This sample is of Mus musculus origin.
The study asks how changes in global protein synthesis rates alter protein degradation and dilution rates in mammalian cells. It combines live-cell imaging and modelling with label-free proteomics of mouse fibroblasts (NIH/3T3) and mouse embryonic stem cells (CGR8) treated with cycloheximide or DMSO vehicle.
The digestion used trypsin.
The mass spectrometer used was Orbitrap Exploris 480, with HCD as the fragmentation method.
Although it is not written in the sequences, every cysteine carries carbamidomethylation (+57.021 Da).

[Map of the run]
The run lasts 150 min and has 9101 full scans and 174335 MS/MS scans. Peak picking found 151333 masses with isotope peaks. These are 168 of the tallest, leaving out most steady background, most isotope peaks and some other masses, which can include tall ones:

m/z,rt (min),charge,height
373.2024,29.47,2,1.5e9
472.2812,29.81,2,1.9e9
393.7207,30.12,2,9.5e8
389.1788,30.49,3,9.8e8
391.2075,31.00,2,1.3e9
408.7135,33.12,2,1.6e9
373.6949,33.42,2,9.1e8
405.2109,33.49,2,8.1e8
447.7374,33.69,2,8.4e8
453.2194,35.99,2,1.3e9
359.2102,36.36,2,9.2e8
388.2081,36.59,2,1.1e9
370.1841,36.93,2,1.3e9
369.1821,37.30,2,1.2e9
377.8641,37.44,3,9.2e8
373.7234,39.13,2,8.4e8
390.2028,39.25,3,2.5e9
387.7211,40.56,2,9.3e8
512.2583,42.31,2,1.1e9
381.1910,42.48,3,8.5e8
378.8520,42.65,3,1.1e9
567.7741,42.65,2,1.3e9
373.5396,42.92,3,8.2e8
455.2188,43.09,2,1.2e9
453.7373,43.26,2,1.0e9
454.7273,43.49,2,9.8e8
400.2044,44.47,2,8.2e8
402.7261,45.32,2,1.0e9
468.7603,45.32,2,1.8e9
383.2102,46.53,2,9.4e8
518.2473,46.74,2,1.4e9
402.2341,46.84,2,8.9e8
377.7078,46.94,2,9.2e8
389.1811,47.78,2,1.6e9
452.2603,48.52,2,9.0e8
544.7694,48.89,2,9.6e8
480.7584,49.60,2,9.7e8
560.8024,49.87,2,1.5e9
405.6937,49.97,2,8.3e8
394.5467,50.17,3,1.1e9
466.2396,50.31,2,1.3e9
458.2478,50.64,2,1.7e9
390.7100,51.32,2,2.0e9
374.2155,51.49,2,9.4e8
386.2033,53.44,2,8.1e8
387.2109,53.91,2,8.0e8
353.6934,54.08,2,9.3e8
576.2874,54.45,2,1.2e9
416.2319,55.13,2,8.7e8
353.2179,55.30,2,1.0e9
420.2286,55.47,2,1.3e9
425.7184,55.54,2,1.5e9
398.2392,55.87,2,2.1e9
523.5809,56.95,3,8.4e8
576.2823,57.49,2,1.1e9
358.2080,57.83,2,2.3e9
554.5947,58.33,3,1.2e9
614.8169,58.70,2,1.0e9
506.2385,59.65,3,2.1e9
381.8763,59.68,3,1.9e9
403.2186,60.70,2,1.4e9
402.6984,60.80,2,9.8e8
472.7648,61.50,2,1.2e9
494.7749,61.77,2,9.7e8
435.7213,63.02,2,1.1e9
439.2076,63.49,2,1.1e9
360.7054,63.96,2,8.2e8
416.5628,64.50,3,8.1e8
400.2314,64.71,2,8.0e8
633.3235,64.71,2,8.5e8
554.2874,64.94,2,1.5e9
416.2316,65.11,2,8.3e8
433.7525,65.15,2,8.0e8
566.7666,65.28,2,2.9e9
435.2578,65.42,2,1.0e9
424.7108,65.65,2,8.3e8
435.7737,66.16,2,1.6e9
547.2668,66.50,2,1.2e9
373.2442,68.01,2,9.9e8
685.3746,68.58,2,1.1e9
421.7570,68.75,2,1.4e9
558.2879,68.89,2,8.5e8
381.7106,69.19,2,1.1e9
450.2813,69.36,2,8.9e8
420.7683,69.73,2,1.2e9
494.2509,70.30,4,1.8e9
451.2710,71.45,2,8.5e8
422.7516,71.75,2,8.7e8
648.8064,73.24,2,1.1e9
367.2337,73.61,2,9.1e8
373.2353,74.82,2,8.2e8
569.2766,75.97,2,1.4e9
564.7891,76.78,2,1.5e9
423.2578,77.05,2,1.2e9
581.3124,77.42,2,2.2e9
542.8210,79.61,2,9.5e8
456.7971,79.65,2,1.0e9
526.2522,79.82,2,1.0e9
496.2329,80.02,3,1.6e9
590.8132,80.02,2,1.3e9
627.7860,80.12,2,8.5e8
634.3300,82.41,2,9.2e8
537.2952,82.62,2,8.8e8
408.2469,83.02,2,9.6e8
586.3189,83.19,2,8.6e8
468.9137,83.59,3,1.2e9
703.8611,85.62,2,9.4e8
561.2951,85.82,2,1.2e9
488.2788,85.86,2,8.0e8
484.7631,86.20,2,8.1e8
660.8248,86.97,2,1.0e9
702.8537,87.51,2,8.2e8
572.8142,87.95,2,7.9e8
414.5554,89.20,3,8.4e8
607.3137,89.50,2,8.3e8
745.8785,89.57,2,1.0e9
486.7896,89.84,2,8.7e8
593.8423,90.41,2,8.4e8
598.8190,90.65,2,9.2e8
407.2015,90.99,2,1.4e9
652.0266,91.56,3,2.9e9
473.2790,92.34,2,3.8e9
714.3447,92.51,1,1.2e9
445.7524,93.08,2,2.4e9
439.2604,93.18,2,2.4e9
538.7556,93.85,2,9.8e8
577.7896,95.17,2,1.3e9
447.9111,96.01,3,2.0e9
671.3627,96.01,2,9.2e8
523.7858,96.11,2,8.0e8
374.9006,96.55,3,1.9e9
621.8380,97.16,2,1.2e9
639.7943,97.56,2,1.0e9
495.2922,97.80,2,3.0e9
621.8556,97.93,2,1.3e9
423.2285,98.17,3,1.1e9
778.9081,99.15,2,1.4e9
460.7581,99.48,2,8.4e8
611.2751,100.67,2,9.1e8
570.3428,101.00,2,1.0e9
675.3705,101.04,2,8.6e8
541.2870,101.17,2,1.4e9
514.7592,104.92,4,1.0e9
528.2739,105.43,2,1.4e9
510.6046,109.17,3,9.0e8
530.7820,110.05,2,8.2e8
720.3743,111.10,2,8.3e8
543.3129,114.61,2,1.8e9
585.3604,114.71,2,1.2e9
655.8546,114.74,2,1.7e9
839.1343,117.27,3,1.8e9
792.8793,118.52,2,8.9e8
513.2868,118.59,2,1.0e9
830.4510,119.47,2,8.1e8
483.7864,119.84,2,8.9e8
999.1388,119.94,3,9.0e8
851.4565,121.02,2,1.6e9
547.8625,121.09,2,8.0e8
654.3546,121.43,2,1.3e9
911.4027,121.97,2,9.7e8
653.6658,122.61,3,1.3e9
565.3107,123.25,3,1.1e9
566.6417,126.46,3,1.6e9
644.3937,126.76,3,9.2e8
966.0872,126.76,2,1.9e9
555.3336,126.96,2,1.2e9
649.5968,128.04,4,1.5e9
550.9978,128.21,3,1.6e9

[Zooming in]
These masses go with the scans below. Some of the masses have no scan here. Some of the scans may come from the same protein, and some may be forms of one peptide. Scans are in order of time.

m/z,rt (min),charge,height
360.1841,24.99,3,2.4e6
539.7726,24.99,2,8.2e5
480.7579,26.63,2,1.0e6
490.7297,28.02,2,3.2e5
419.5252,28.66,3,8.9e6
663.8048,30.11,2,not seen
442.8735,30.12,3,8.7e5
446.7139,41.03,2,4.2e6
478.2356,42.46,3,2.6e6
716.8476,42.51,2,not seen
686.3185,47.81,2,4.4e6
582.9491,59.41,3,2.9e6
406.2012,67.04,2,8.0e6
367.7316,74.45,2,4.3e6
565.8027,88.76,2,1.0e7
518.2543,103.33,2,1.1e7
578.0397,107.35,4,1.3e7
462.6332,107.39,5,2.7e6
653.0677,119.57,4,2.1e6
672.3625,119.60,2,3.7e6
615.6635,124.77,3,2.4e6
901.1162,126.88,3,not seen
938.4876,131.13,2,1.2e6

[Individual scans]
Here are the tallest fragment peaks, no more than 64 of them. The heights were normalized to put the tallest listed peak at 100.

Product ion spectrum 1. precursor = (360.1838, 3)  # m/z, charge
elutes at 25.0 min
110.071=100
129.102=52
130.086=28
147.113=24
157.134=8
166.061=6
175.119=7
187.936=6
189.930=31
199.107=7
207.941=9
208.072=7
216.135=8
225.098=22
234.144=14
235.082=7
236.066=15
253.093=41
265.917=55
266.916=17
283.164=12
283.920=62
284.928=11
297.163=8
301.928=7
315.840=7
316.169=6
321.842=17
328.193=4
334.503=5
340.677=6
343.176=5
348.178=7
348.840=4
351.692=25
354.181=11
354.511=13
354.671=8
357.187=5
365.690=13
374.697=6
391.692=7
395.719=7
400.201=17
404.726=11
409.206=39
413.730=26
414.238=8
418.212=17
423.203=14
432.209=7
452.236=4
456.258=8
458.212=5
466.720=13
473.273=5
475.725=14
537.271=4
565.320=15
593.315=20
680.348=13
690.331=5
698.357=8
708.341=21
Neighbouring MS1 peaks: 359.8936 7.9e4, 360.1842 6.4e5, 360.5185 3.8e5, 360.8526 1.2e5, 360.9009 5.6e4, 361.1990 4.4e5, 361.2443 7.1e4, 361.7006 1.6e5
Shortlist:
1. DHLRGEHSK, confident
Matched peaks: immonium H at 110.071 | y1-H2O at 129.102 | b2 at 253.093 | y1-NH3 at 130.086 | y7^2 at 413.730 | y1 at 147.113 | a2 at 225.098 | b6 at 708.341 | y8^3 at 321.842 | y2 at 234.144 | b7^2 at 423.203 | a6 at 680.348 | b8^2 at 466.720 | precursor-NH3^3 at 354.511 | precursor-H2O^3 at 354.181 | y7-H2O^2 at 404.726 | internal-LRGE at 456.258 | b6^2 at 354.671 | y2-H2O at 216.135 | y6-H2O^2 at 348.178 | b2-H2O at 235.082 | y6^2 at 357.187 | b6-H2O at 690.331

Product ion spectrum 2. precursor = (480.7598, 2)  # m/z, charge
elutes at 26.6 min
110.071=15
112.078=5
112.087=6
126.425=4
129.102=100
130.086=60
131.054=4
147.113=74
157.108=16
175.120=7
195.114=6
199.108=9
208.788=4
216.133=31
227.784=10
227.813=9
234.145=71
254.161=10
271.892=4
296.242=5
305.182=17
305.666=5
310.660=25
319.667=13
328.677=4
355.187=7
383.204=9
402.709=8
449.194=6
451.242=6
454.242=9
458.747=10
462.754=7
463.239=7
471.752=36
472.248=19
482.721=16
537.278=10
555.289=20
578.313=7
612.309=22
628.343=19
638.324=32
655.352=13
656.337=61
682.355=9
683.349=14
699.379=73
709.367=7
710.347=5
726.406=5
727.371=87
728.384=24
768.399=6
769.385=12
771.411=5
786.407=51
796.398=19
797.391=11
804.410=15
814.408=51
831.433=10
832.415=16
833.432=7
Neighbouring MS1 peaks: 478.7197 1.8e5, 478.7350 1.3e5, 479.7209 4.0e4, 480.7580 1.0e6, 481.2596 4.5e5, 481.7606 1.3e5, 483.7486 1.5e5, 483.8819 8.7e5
Shortlist:
1. RPEATTASK, confident
Matched peaks: y1-H2O at 129.102 | b7 at 727.371 | y1 at 147.113 | a7 at 699.379 | y2 at 234.145 | b6 at 656.337 | y1-NH3 at 130.086 | b8 at 814.408 | y8-H2O at 786.407 | precursor-H2O^2 at 471.752 | b6-H2O at 638.324 | y2-H2O at 216.133 | b5 at 555.289 | b8-H2O at 796.398 | a6 at 628.343 | precursor-NH3^2 at 472.248 | y3 at 305.182 | y8 at 804.410 | b6-H2O^2 at 319.667 | b2 at 254.161 | b5-H2O at 537.278 | b3 at 383.204 | b4 at 454.242 | y8^2 at 402.709 | y6 at 578.313 | b7-H2O^2 at 355.187 | b7-H2O at 709.367 | immonium R-NH3 at 112.087 | b7-NH3 at 710.347

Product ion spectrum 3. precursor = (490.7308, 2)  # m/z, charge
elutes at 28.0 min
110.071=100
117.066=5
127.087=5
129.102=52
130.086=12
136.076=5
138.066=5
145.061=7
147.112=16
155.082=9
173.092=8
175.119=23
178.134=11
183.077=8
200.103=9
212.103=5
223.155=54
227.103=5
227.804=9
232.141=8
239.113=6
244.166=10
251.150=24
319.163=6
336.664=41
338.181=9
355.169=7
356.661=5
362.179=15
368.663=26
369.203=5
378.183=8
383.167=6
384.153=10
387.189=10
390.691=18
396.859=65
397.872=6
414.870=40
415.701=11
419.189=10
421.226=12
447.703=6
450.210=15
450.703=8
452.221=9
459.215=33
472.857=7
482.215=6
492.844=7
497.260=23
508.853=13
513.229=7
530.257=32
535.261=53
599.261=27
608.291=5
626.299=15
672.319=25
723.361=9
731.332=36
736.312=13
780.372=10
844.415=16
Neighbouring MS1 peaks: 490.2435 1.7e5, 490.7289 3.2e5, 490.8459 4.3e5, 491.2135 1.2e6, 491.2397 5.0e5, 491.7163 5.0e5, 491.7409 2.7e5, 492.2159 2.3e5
Shortlist:
1. EAGPEGAHGR, confident
Matched peaks: immonium H at 110.071 | y5 at 497.260 | y1 at 175.119 | y8^2 at 390.691 | y7^2 at 362.179 | y6 at 626.299 | y8 at 780.372 | y7 at 723.361 | a2 at 173.092 | b2-H2O at 183.077 | y2 at 232.141 | precursor-NH3^2 at 482.215 | y6-H2O at 608.291 | y3 at 369.203

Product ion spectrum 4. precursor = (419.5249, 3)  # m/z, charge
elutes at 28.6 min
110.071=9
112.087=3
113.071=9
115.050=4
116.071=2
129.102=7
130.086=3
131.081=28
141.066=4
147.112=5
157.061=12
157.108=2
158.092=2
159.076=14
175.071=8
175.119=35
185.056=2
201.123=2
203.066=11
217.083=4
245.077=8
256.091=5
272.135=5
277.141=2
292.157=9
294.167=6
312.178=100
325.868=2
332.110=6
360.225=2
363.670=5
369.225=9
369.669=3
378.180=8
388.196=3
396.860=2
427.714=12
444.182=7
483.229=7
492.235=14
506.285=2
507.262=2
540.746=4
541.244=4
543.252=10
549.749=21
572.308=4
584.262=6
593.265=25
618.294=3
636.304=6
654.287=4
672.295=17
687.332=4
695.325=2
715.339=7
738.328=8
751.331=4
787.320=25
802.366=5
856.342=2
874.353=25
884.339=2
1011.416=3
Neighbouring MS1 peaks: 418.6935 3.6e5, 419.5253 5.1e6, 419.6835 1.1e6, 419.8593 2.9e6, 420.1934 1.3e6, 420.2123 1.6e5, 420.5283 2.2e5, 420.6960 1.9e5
Shortlist:
1. ASDEVGDRDHR, confident
Matched peaks: y2 at 312.178 | y1 at 175.119 | a2 at 131.081 | y10^2 at 593.265 | y9^2 at 549.749 | y8^2 at 492.235 | b2 at 159.076 | y7^2 at 427.714 | immonium H at 110.071 | y4^2 at 292.157 | y6-NH3 at 738.328 | y6^2 at 378.180 | internal-DE at 245.077 | y8-H2O^2 at 483.229 | internal-GDRD at 444.182 | y10-H2O^2 at 584.262 | y2-H2O at 294.167 | internal-DR at 272.135 | b3-H2O at 256.091 | b2-H2O at 141.066 | internal-DE-CO at 217.083 | y9-H2O^2 iso1 at 541.244 | y9-H2O^2 at 540.746 | immonium R-NH3 at 112.087 | y6-NH3^2 at 369.669 | y1-NH3 at 158.092 | y1-H2O at 157.108
Probably co-isolated: SDEM(+15.99)NVK/2 at m/z 419.68, with y1 at 147.112 | b2 at 203.066 | b3 at 332.110 | y3 at 360.225 | y4 at 507.262 | y5 at 636.304 | y6 at 751.331

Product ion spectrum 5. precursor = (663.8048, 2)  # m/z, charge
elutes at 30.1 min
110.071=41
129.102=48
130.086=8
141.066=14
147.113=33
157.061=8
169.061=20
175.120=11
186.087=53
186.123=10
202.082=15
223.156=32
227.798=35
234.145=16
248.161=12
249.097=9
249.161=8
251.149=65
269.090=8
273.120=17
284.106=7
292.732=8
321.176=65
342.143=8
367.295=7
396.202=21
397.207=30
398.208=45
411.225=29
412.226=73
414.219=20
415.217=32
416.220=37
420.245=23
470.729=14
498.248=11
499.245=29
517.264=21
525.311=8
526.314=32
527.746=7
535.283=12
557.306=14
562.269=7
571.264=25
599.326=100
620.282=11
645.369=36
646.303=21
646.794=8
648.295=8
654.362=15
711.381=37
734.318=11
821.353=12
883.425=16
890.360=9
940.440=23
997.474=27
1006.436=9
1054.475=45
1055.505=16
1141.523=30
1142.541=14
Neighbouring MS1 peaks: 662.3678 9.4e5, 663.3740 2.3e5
Shortlist:
1. ANSGGGGDGPHVSSK, confident
Matched peaks: y3 at 321.176 | b2 at 186.087 | y1-H2O at 129.102 | immonium H at 110.071 | y7 at 711.381 | y1 at 147.113 | y13 at 1141.523 | y11^2 at 499.245 | y11 at 997.474 | y13^2 at 571.264 | y4 at 420.245 | y10 at 940.440 | b2-NH3 at 169.061 | b3 at 273.120 | y9 at 883.425 | y2 at 234.145 | y6 at 654.362 | internal-SGG at 202.082 | y5 at 557.306 | y10^2 at 470.729 | b12 at 1006.436 | y1-NH3 at 130.086 | y12^2 at 527.746 | y13-H2O^2 at 562.269

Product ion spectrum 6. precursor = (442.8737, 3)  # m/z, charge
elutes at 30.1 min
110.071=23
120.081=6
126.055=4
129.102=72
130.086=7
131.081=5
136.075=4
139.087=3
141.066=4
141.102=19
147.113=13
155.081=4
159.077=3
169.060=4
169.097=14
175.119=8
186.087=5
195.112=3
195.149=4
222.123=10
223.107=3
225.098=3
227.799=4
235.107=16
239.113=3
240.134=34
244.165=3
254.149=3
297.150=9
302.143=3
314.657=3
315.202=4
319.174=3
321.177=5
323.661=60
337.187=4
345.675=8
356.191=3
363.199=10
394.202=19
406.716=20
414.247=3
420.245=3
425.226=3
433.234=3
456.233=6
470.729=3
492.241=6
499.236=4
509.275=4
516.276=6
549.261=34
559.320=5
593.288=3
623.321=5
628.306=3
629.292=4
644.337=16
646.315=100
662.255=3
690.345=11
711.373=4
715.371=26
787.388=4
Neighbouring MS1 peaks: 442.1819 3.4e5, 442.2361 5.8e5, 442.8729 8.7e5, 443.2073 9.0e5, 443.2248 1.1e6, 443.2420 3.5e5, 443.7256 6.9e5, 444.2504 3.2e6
The same neutral mass as scan 5, at another charge and at about the same time. Shared peaks include that scan's b2, y1, y3, y4, y7, y10^2 and y11^2.
Shortlist:
1. ANSGGGGDGPHVSSK, fairly confident
Matched peaks: y1-H2O at 129.102 | immonium H at 110.071 | y1 at 147.113 | y1-NH3 at 130.086 | b2 at 186.087 | y3 at 321.177 | b2-NH3 at 169.060 | y7 at 711.373 | y11^2 at 499.236 | y7^2 at 356.191 | y4 at 420.245 | y6-NH3^2 at 319.174 | y10^2 at 470.729

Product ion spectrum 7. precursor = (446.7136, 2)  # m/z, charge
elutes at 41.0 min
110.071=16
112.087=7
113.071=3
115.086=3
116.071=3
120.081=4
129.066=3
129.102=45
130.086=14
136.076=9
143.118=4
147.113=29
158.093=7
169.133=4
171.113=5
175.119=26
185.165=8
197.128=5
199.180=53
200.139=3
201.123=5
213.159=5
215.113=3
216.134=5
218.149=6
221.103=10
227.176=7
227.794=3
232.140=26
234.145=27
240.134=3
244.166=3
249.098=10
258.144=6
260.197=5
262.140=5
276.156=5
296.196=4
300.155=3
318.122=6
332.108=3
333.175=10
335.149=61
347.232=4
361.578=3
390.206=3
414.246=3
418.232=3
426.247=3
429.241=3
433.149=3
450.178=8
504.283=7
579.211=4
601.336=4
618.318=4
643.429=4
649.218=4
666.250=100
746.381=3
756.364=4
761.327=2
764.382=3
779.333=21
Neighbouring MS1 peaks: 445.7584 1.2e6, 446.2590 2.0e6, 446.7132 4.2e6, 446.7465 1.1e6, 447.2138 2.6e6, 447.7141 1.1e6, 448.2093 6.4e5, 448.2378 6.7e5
Shortlist:
1. IISEDCR, confident
Matched peaks: y5 at 666.250 | y2 at 335.149 | a2 at 199.180 | y1 at 175.119 | y6 at 779.333 | y3 at 450.178 | y1-NH3 at 158.093 | immonium R-NH3 at 112.087 | b2 at 227.176 | y2-NH3 at 318.122 | internal-IS at 201.123 | y4 at 579.211 | b3-H2O at 296.196 | y5-NH3 at 649.218 | y3-NH3 at 433.149 | internal-SED at 332.108 | y6-H2O at 761.327

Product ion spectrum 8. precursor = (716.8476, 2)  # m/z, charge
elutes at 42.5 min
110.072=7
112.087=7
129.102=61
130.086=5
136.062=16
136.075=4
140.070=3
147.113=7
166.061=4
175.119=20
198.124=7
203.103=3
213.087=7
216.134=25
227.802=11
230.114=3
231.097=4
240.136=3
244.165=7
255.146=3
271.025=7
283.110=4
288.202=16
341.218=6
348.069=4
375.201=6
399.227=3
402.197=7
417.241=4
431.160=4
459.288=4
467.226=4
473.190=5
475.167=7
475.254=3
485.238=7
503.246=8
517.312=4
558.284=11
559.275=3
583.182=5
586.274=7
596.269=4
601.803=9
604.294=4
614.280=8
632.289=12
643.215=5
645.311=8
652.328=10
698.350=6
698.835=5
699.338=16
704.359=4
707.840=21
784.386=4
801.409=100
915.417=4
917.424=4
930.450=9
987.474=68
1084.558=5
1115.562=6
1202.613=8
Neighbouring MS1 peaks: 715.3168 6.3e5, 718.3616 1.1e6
Shortlist:
1. ETSKGEPGTEEIR, confident
Matched peaks: y7 at 801.409 | y9 at 987.474 | internal-SK at 216.134 | precursor-H2O^2 at 707.840 | y1 at 175.119 | y2 at 288.202 | b6 at 632.289 | y10^2 at 558.284 | y12^2 at 652.328 | y8 at 930.450 | y11^2 at 601.803 | b5 at 503.246 | y11 at 1202.613 | b6-H2O at 614.280 | b2-H2O at 213.087 | internal-SK-H2O at 198.124 | b5-H2O at 485.238 | internal-SKGE at 402.197 | immonium R-NH3 at 112.087 | y10 at 1115.562 | y3 at 417.241 | b2 at 231.097 | y6 at 704.359 | a6 at 604.294 | y7-NH3 at 784.386 | a5 at 475.254 | a2 at 203.103

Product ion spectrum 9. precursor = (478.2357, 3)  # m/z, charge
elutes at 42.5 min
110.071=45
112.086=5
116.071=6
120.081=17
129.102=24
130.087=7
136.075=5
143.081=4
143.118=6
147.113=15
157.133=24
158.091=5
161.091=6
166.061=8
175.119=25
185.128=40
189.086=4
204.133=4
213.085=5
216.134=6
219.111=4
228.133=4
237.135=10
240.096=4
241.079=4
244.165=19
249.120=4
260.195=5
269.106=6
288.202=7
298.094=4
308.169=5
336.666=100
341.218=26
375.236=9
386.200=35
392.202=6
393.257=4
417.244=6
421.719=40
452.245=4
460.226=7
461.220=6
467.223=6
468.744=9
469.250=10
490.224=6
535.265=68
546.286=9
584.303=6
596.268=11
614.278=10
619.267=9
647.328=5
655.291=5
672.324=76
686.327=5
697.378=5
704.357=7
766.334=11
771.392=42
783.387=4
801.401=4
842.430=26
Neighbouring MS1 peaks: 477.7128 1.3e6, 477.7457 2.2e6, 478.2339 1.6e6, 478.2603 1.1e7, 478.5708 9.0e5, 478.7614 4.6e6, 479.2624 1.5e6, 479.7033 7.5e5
The same neutral mass as scan 8, at another charge and at about the same time. Recurring here: that scan's y1, y2, y3, y6 and y7.
Shortlist:
1. ETSKGEPGTEEIR, fairly confident
Matched peaks: y1 at 175.119 | b6-H2O at 614.278 | y4 at 546.286 | y6 at 704.357 | y2 at 288.202 | y7-H2O^2 at 392.202 | y3 at 417.244 | immonium R-NH3 at 112.086 | b2-H2O at 213.085 | y1-NH3 at 158.091 | y5 at 647.328 | y7-H2O at 783.387 | y7 at 801.401
Probably co-isolated: IAVHCTVR/2 at m/z 478.26, with b2 at 185.128 | y3 at 375.236 | y4 at 535.265 | y5 at 672.324 | y6 at 771.392 | y7 at 842.430

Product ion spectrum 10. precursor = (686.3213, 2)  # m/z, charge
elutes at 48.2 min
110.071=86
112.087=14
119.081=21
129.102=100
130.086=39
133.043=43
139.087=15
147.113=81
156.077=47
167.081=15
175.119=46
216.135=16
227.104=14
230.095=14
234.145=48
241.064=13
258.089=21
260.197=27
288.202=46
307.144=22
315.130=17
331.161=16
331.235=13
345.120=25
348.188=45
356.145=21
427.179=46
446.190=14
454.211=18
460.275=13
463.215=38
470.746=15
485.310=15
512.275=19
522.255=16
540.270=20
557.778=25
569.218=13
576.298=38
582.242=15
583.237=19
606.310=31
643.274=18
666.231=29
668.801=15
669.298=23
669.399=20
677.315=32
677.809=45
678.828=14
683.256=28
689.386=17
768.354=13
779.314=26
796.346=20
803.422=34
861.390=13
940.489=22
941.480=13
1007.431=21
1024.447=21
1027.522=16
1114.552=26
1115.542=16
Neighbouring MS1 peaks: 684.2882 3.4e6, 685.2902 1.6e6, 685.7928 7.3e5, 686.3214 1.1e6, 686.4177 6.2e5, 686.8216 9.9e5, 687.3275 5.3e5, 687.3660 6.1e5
Shortlist:
1. CPSSHNILDNSK, confident
Matched peaks: y1-H2O at 129.102 | immonium H at 110.071 | y1 at 147.113 | y2 at 234.145 | y3 at 348.188 | precursor-NH3^2 at 677.809 | a1 at 133.043 | y1-NH3 at 130.086 | y4 at 463.215 | y5 at 576.298 | y7 at 803.422 | precursor-H2O^2 at 677.315 | y11^2 at 606.310 | b6-NH3 at 666.231 | b6 at 683.256 | y10 at 1114.552 | b7-NH3 at 779.314 | b3 at 345.120 | y10^2 at 557.778 | y8 at 940.489 | b2 at 258.089 | b9-NH3 at 1007.431 | b9 at 1024.447 | b7 at 796.346 | y6 at 689.386 | y2-H2O at 216.135 | y9 at 1027.522 | y3-NH3 at 331.161 | y8^2 at 470.746 | a2 at 230.095 | y4-NH3 at 446.190 | b5 at 569.218

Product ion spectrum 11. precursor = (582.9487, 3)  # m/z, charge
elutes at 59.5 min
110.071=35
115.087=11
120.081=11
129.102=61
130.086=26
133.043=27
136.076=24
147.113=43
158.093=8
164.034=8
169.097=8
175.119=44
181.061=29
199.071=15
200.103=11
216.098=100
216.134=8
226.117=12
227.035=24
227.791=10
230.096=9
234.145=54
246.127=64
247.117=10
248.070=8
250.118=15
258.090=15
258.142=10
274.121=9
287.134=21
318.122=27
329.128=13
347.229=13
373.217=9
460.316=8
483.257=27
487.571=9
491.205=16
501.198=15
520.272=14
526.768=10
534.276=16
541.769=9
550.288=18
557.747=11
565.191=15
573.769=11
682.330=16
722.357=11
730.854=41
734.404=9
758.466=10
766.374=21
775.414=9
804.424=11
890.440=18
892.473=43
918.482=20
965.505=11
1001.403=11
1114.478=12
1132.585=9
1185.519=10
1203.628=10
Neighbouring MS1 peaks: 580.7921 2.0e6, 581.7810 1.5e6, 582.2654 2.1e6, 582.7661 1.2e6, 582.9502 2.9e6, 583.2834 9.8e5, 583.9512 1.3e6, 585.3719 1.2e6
Shortlist:
1. SQAPCANKDEADLISK, confident
Matched peaks: b2 at 216.098 | y1-H2O at 129.102 | y2 at 234.145 | y1 at 147.113 | y13^2 at 730.854 | immonium C(cam) at 133.043 | y1-NH3 at 130.086 | b3 at 287.134 | y14^2 at 766.374 | y8 at 890.440 | y12^2 at 682.330 | b2-NH3 at 199.071 | internal-APC at 329.128 | y3 at 347.229 | y11 at 1203.628 | y10 at 1132.585 | y13^3 at 487.571 | y7 at 775.414 | y4 at 460.316 | y2-H2O at 216.134

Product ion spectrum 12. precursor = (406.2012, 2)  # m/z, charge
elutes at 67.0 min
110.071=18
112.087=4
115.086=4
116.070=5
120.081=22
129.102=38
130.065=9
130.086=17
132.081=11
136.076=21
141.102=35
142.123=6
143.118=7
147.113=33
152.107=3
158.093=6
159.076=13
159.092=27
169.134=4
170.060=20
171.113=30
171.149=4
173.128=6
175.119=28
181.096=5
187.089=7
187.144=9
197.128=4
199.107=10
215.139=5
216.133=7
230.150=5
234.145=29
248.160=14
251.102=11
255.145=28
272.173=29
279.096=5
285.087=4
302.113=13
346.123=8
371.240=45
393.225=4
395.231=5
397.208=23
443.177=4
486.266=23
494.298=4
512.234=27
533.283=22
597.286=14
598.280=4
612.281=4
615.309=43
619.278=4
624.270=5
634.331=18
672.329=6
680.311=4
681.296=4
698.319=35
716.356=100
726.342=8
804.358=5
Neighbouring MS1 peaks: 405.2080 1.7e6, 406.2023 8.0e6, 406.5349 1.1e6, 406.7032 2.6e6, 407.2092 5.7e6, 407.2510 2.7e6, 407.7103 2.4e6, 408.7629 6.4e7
Shortlist:
1. DAMVFTK, leaning
Matched peaks: y1-H2O at 129.102 | y1 at 147.113 | immonium F at 120.081 | y1-NH3 at 130.086 | y2 at 248.160 | a2 at 159.076 | y2-H2O at 230.150 | y3 at 395.231 | y4 at 494.298

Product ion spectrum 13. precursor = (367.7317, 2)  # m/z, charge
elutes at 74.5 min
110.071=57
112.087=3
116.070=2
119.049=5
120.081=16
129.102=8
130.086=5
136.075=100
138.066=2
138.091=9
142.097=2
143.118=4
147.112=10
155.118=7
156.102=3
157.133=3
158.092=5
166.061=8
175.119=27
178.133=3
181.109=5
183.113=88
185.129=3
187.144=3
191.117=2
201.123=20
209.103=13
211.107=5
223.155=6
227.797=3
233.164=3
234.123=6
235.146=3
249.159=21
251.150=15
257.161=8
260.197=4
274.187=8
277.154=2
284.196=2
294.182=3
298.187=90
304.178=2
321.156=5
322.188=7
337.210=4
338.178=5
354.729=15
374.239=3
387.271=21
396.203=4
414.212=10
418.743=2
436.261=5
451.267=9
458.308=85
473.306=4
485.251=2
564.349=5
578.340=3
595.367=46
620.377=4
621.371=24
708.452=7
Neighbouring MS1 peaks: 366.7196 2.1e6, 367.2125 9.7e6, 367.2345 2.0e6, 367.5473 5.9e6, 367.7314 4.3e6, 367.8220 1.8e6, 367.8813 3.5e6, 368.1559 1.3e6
Shortlist:
1. AGKLAFK, leaning
Matched peaks: immonium F at 120.081 | y1 at 147.112 | y1-H2O at 129.102 | b3 at 257.161 | y1-NH3 at 130.086 | y2 at 294.182 | y2-NH3 at 277.154
Probably co-isolated: EVYLHAIVR/3 at m/z 367.21, with y1 at 175.119 | y2 at 274.187 | y3 at 387.271 | y4 at 458.308 | y5 at 595.367 | y6 at 708.452

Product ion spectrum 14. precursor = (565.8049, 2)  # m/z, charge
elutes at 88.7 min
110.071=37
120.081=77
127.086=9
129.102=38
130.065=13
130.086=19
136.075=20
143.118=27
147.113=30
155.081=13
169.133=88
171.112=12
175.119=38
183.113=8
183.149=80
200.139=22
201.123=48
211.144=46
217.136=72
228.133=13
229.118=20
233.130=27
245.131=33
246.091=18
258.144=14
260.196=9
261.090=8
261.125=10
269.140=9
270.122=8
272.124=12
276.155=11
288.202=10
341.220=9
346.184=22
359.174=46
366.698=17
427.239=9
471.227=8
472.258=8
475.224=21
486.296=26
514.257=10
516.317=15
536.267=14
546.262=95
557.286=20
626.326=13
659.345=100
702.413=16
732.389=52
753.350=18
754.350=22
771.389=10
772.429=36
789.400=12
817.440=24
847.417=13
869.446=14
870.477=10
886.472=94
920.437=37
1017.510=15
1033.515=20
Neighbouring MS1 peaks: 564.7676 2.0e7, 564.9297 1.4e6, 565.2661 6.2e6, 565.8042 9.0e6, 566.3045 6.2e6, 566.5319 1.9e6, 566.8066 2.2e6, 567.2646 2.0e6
Shortlist:
1. LMNLLAENGR, confident
Matched peaks: y6 at 659.345 | y5 at 546.262 | y8 at 886.472 | a2 at 217.136 | b3 at 359.174 | y1 at 175.119 | y7 at 772.429 | b2 at 245.131 | y3 at 346.184 | y4 at 475.224 | precursor-NH3^2 at 557.286 | y9 at 1017.510 | y8-NH3 at 869.446 | internal-NLL at 341.220 | b4 at 472.258

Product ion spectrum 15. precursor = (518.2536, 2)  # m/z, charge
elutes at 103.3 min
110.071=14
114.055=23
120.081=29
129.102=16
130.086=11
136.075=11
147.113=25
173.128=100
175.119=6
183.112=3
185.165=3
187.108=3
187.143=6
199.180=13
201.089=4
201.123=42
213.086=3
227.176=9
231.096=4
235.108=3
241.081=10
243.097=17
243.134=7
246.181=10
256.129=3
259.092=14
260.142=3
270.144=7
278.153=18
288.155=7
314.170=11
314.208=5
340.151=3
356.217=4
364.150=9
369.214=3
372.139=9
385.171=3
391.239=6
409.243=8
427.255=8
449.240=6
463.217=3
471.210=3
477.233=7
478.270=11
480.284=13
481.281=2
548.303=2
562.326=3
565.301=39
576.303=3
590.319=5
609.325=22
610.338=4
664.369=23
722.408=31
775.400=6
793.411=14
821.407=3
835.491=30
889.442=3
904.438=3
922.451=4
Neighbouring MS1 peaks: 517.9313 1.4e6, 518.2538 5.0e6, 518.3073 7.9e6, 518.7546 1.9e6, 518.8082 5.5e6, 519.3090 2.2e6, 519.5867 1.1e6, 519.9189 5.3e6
Shortlist:
1. (+42.01)-AEEVSSLMK, confident
Matched peaks: y5 at 565.301 | y1 at 147.113 | y6 at 664.369 | b1 at 114.055 | y2 at 278.153 | b2 at 243.097 | y1-H2O at 129.102 | y7 at 793.411 | y1-NH3 at 130.086 | y4 at 478.270 | b3 at 372.139 | internal-SSL at 288.155 | internal-SSL-H2O at 270.144 | y3 at 391.239 | y7-H2O at 775.400 | y8 at 922.451 | y8-H2O at 904.438 | y2-H2O at 260.142 | b4 at 471.210
Probably co-isolated: SLLLEAYVK/2 at m/z 518.31, with b2 at 201.123 | y2 at 246.181 | b3 at 314.208 | y3 at 409.243 | y4 at 480.284 | y5 at 609.325 | y6 at 722.408 | y7 at 835.491

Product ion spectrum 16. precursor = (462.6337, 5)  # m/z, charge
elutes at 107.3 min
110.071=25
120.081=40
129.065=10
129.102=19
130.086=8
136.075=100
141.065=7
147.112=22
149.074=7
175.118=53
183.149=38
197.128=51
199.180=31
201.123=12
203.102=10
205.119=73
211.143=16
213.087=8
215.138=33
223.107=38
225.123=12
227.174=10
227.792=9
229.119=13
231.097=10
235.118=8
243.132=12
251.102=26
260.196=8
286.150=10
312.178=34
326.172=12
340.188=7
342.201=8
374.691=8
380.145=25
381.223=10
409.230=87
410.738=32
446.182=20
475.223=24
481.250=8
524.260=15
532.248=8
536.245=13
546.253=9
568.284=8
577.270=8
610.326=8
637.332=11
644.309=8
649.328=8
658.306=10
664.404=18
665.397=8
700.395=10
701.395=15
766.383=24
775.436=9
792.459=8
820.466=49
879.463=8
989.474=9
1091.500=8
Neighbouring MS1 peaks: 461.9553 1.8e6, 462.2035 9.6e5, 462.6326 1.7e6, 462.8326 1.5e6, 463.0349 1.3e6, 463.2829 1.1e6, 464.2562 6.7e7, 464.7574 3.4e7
Shortlist:
1. ELTELFHHYYPIEIDPHR, confident
Matched peaks: immonium Y at 136.075 | y3 at 409.230 | y3^2 at 205.119 | y1 at 175.118 | immonium F at 120.081 | internal-PI-CO at 183.149 | y2 at 312.178 | a2 at 215.138 | immonium H at 110.071 | y6 at 766.383 | internal-PI at 211.143 | y4 at 524.260 | internal-ID at 229.119 | internal-ID-CO at 201.123 | b2-H2O at 225.123 | y8^3 at 326.172 | b2 at 243.132 | y5 at 637.332 | internal-TE-CO at 203.102 | b10-H2O^2 at 658.306 | internal-TE at 231.097 | b8-H2O at 989.474 | internal-PH at 235.118 | y6-H2O^2 at 374.691 | internal-DP at 213.087 | y7 at 879.463 | internal-PIE at 340.188

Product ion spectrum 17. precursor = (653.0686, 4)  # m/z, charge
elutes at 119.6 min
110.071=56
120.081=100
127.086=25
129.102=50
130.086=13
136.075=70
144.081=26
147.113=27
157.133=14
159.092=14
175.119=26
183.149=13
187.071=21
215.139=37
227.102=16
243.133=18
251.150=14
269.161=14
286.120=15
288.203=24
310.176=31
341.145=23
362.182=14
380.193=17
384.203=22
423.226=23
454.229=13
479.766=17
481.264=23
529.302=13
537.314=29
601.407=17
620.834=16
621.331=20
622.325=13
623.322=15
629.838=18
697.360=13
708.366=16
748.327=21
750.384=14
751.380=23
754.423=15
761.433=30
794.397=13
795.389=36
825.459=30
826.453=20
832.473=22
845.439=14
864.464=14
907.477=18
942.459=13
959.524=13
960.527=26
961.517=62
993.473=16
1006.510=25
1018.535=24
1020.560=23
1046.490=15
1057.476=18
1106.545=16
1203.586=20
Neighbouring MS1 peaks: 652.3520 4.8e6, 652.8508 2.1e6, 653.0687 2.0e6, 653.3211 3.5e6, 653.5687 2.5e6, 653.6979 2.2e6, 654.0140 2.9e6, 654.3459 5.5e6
Shortlist:
1. VFHPNIHIVSNYMDFSEDGFLK, confident
Matched peaks: immonium F at 120.081 | immonium Y at 136.075 | immonium H at 110.071 | y1-H2O at 129.102 | y7 at 795.389 | y1 at 147.113 | b7^2 at 423.226 | b3 at 384.203 | b11-NH3^2 at 621.331 | y9 at 1057.476 | b11^2 at 629.838 | b8^2 at 479.766 | b11-H2O^2 at 620.834 | y6 at 708.366 | b7 at 845.439 | y8 at 942.459 | b9^2 at 529.302 | y1-NH3 at 130.086
Probably co-isolated: LIHFSGVALGEACTIVLR/3 at m/z 652.70, with y1 at 175.119 | y2 at 288.203 | y5 at 601.407 | b7 at 754.423 | y6 at 761.433 | b8 at 825.459 | y7 at 832.473 | y8 at 961.517 | y9 at 1018.535

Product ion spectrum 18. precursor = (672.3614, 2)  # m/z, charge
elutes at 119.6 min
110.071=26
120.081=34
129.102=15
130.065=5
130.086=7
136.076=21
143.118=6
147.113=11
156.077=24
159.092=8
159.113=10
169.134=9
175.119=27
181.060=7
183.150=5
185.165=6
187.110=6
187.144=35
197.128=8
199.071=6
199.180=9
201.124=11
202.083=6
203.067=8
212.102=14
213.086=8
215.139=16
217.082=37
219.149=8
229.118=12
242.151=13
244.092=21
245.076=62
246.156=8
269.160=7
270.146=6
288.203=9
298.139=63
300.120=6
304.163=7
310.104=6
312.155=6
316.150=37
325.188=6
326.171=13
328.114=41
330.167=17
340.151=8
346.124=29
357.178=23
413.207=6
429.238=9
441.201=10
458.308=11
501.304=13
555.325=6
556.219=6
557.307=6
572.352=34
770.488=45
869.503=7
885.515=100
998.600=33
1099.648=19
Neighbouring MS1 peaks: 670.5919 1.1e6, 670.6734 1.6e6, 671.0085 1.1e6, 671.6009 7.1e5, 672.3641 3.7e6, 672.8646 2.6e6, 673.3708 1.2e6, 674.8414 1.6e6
Shortlist:
1. DETLDVVNGLLR, confident
Matched peaks: y8 at 885.515 | b2 at 245.076 | y7 at 770.488 | b3-H2O at 328.114 | a2 at 217.082 | internal-TL-CO at 187.144 | y5 at 572.352 | y9 at 998.600 | b3 at 346.124 | y1 at 175.119 | y10 at 1099.648 | internal-TLD at 330.167 | internal-TL at 215.139 | internal-LD at 229.118 | internal-LD-CO at 201.124 | y4 at 458.308 | b4-H2O at 441.201 | y2 at 288.203 | internal-TLDV at 429.238 | internal-TL-H2O at 197.128 | internal-TLD-H2O at 312.155 | b5-H2O at 556.219 | y5-NH3 at 555.325

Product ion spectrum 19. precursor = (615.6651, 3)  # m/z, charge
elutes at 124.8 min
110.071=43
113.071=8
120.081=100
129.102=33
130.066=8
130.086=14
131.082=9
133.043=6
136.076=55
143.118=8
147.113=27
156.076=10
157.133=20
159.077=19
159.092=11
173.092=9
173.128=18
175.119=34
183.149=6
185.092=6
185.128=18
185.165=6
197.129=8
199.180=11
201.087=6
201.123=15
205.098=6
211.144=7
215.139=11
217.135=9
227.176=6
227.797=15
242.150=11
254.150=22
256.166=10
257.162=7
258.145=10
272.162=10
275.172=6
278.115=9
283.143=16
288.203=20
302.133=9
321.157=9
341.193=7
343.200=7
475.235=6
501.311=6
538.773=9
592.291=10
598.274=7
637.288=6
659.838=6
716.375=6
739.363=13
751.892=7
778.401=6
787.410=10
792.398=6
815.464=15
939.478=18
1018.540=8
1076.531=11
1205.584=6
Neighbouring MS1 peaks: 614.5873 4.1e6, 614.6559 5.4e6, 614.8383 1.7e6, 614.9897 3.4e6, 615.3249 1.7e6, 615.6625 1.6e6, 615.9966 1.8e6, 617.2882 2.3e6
Shortlist:
1. ASLAAILEHSLFSTEQK, confident
Matched peaks: immonium F at 120.081 | immonium H at 110.071 | y1-H2O at 129.102 | y1 at 147.113 | b3-H2O at 254.150 | internal-LA-CO at 157.133 | b2 at 159.077 | internal-LA at 185.128 | internal-SL-CO at 173.128 | y8 at 939.478 | internal-SL at 201.123 | y1-NH3 at 130.086 | y6 at 739.363 | y9 at 1076.531 | internal-IL-CO at 199.180 | internal-LAA at 256.166 | y2-NH3 at 258.145 | y5 at 592.291 | b3 at 272.162 | y14^2 at 787.410 | y9^2 at 538.773 | a2 at 131.082 | y2-H2O at 257.162 | y13^2 at 751.892 | b4 at 343.200 | y2 at 275.172 | internal-IL at 227.176 | y10 at 1205.584 | y11^2 at 659.838 | y12^2 at 716.375 | y14-H2O^2 at 778.401

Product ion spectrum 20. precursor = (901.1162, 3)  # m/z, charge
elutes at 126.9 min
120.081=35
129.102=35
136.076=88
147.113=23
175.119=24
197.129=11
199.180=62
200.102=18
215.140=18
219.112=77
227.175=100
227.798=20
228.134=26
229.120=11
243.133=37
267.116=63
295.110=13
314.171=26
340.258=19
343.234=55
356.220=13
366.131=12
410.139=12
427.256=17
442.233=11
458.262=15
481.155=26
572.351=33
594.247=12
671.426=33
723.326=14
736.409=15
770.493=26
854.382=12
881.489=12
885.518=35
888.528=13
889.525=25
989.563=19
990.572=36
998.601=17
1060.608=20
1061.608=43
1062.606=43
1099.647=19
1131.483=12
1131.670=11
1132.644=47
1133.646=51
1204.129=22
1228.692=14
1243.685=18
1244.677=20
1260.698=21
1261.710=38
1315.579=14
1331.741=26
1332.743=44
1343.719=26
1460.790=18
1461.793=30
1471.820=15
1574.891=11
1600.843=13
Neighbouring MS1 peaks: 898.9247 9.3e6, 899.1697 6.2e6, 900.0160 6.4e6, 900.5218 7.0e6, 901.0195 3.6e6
Shortlist:
1. YMDSYDIVLEKDETLDVVNGLLR via the M+1 peak, confident
Matched peaks: immonium Y at 136.076 | a2 at 267.116 | y8 at 885.518 | y6 at 671.426 | y5 at 572.351 | internal-DSYD at 481.155 | y7 at 770.493 | y12 at 1343.719 | internal-DVV at 314.171 | y1 at 175.119 | y10 at 1099.647 | y9 at 998.601 | internal-LDVV at 427.256 | y13^2 at 736.409 | y13 at 1471.820 | y11 at 1228.692 | b2 at 295.110 | y14 at 1600.843 | b3 at 410.139 | internal-DSY at 366.131

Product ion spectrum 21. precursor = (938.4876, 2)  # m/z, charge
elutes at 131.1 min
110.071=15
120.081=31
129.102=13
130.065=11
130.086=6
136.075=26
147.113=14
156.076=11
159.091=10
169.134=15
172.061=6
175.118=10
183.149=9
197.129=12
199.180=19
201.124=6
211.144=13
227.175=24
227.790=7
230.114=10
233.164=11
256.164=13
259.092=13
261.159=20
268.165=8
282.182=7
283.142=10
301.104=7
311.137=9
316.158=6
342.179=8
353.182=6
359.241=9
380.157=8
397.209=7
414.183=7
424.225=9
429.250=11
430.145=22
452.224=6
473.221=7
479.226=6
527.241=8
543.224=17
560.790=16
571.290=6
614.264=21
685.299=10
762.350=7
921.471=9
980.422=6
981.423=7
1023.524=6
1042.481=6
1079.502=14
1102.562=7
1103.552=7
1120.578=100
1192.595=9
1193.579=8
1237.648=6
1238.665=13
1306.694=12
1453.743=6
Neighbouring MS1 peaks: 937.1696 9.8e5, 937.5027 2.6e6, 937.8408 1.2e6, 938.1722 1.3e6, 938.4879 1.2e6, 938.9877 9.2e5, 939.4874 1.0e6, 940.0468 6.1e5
Shortlist:
1. LGNTQGIISAFSTIMSVH, tentative
2. VVTLVEDPGGSVWGVAYK, doubtful
More than one sequence is compatible with the scan.
Matched peaks (best match): immonium F at 120.081 | immonium H at 110.071 | y10 at 1079.502 | y1 at 156.076 | y11 at 1192.595 | y3 at 342.179 | y4 at 473.221 | b6 at 571.290

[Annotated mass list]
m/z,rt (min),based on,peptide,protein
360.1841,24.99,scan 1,DHLRGEHSK,Txlna
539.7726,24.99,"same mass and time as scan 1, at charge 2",DHLRGEHSK,Txlna
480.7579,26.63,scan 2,RPEATTASK,Txlna
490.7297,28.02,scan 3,EAGPEGAHGR,Txlna
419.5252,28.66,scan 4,ASDEVGDRDHR,Txlna
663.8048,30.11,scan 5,ANSGGGGDGPHVSSK,Rbm33
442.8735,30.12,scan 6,ANSGGGGDGPHVSSK,Rbm33
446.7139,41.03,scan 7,IISEDCR,Nt5c3b
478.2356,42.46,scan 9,ETSKGEPGTEEIR,Txlna
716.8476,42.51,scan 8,ETSKGEPGTEEIR,Txlna
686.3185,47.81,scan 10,CPSSHNILDNSK,Nt5c3b
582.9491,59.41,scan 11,SQAPCANKDEADLISK,Tmem209
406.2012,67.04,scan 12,DAMVFTK (uncertain),"Morc3, if the peptide is right"
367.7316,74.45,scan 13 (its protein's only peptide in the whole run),AGKLAFK (uncertain),"Fscn2, if the peptide is right (rests on one peptide)"
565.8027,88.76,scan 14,LMNLLAENGR,Atp5po
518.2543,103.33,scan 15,(+42.01)-AEEVSSLMK,Nt5c3b
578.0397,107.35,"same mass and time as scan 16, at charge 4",ELTELFHHYYPIEIDPHR,Nt5c3b
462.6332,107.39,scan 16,ELTELFHHYYPIEIDPHR,Nt5c3b
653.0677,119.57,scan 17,VFHPNIHIVSNYMDFSEDGFLK,Nt5c3b
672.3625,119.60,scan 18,DETLDVVNGLLR,Nt5c3b
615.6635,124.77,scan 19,ASLAAILEHSLFSTEQK,Morc3
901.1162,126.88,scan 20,YMDSYDIVLEKDETLDVVNGLLR via the M+1 peak,Nt5c3b
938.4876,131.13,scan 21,LGNTQGIISAFSTIMSVH (uncertain),"Atp5po, if the peptide is right"

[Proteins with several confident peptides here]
- Scans 1, 2, 3, 4, 8 and 9: 5 peptides of Alpha-taxilin (Txlna, Q6PAM1). These scans cover residues 24-33, 134-157, 225-233 and 501-509 of its 554 residues.
- Scans 7, 10, 15, 16, 17, 18 and 20: 7 peptides of 7-methylguanosine phosphate-specific 5'-nucleotidase (Nt5c3b, Q3UFY7). These scans cover residues 2-10, 56-74, 76-93, 172-193 and 264-286 of its 300 residues.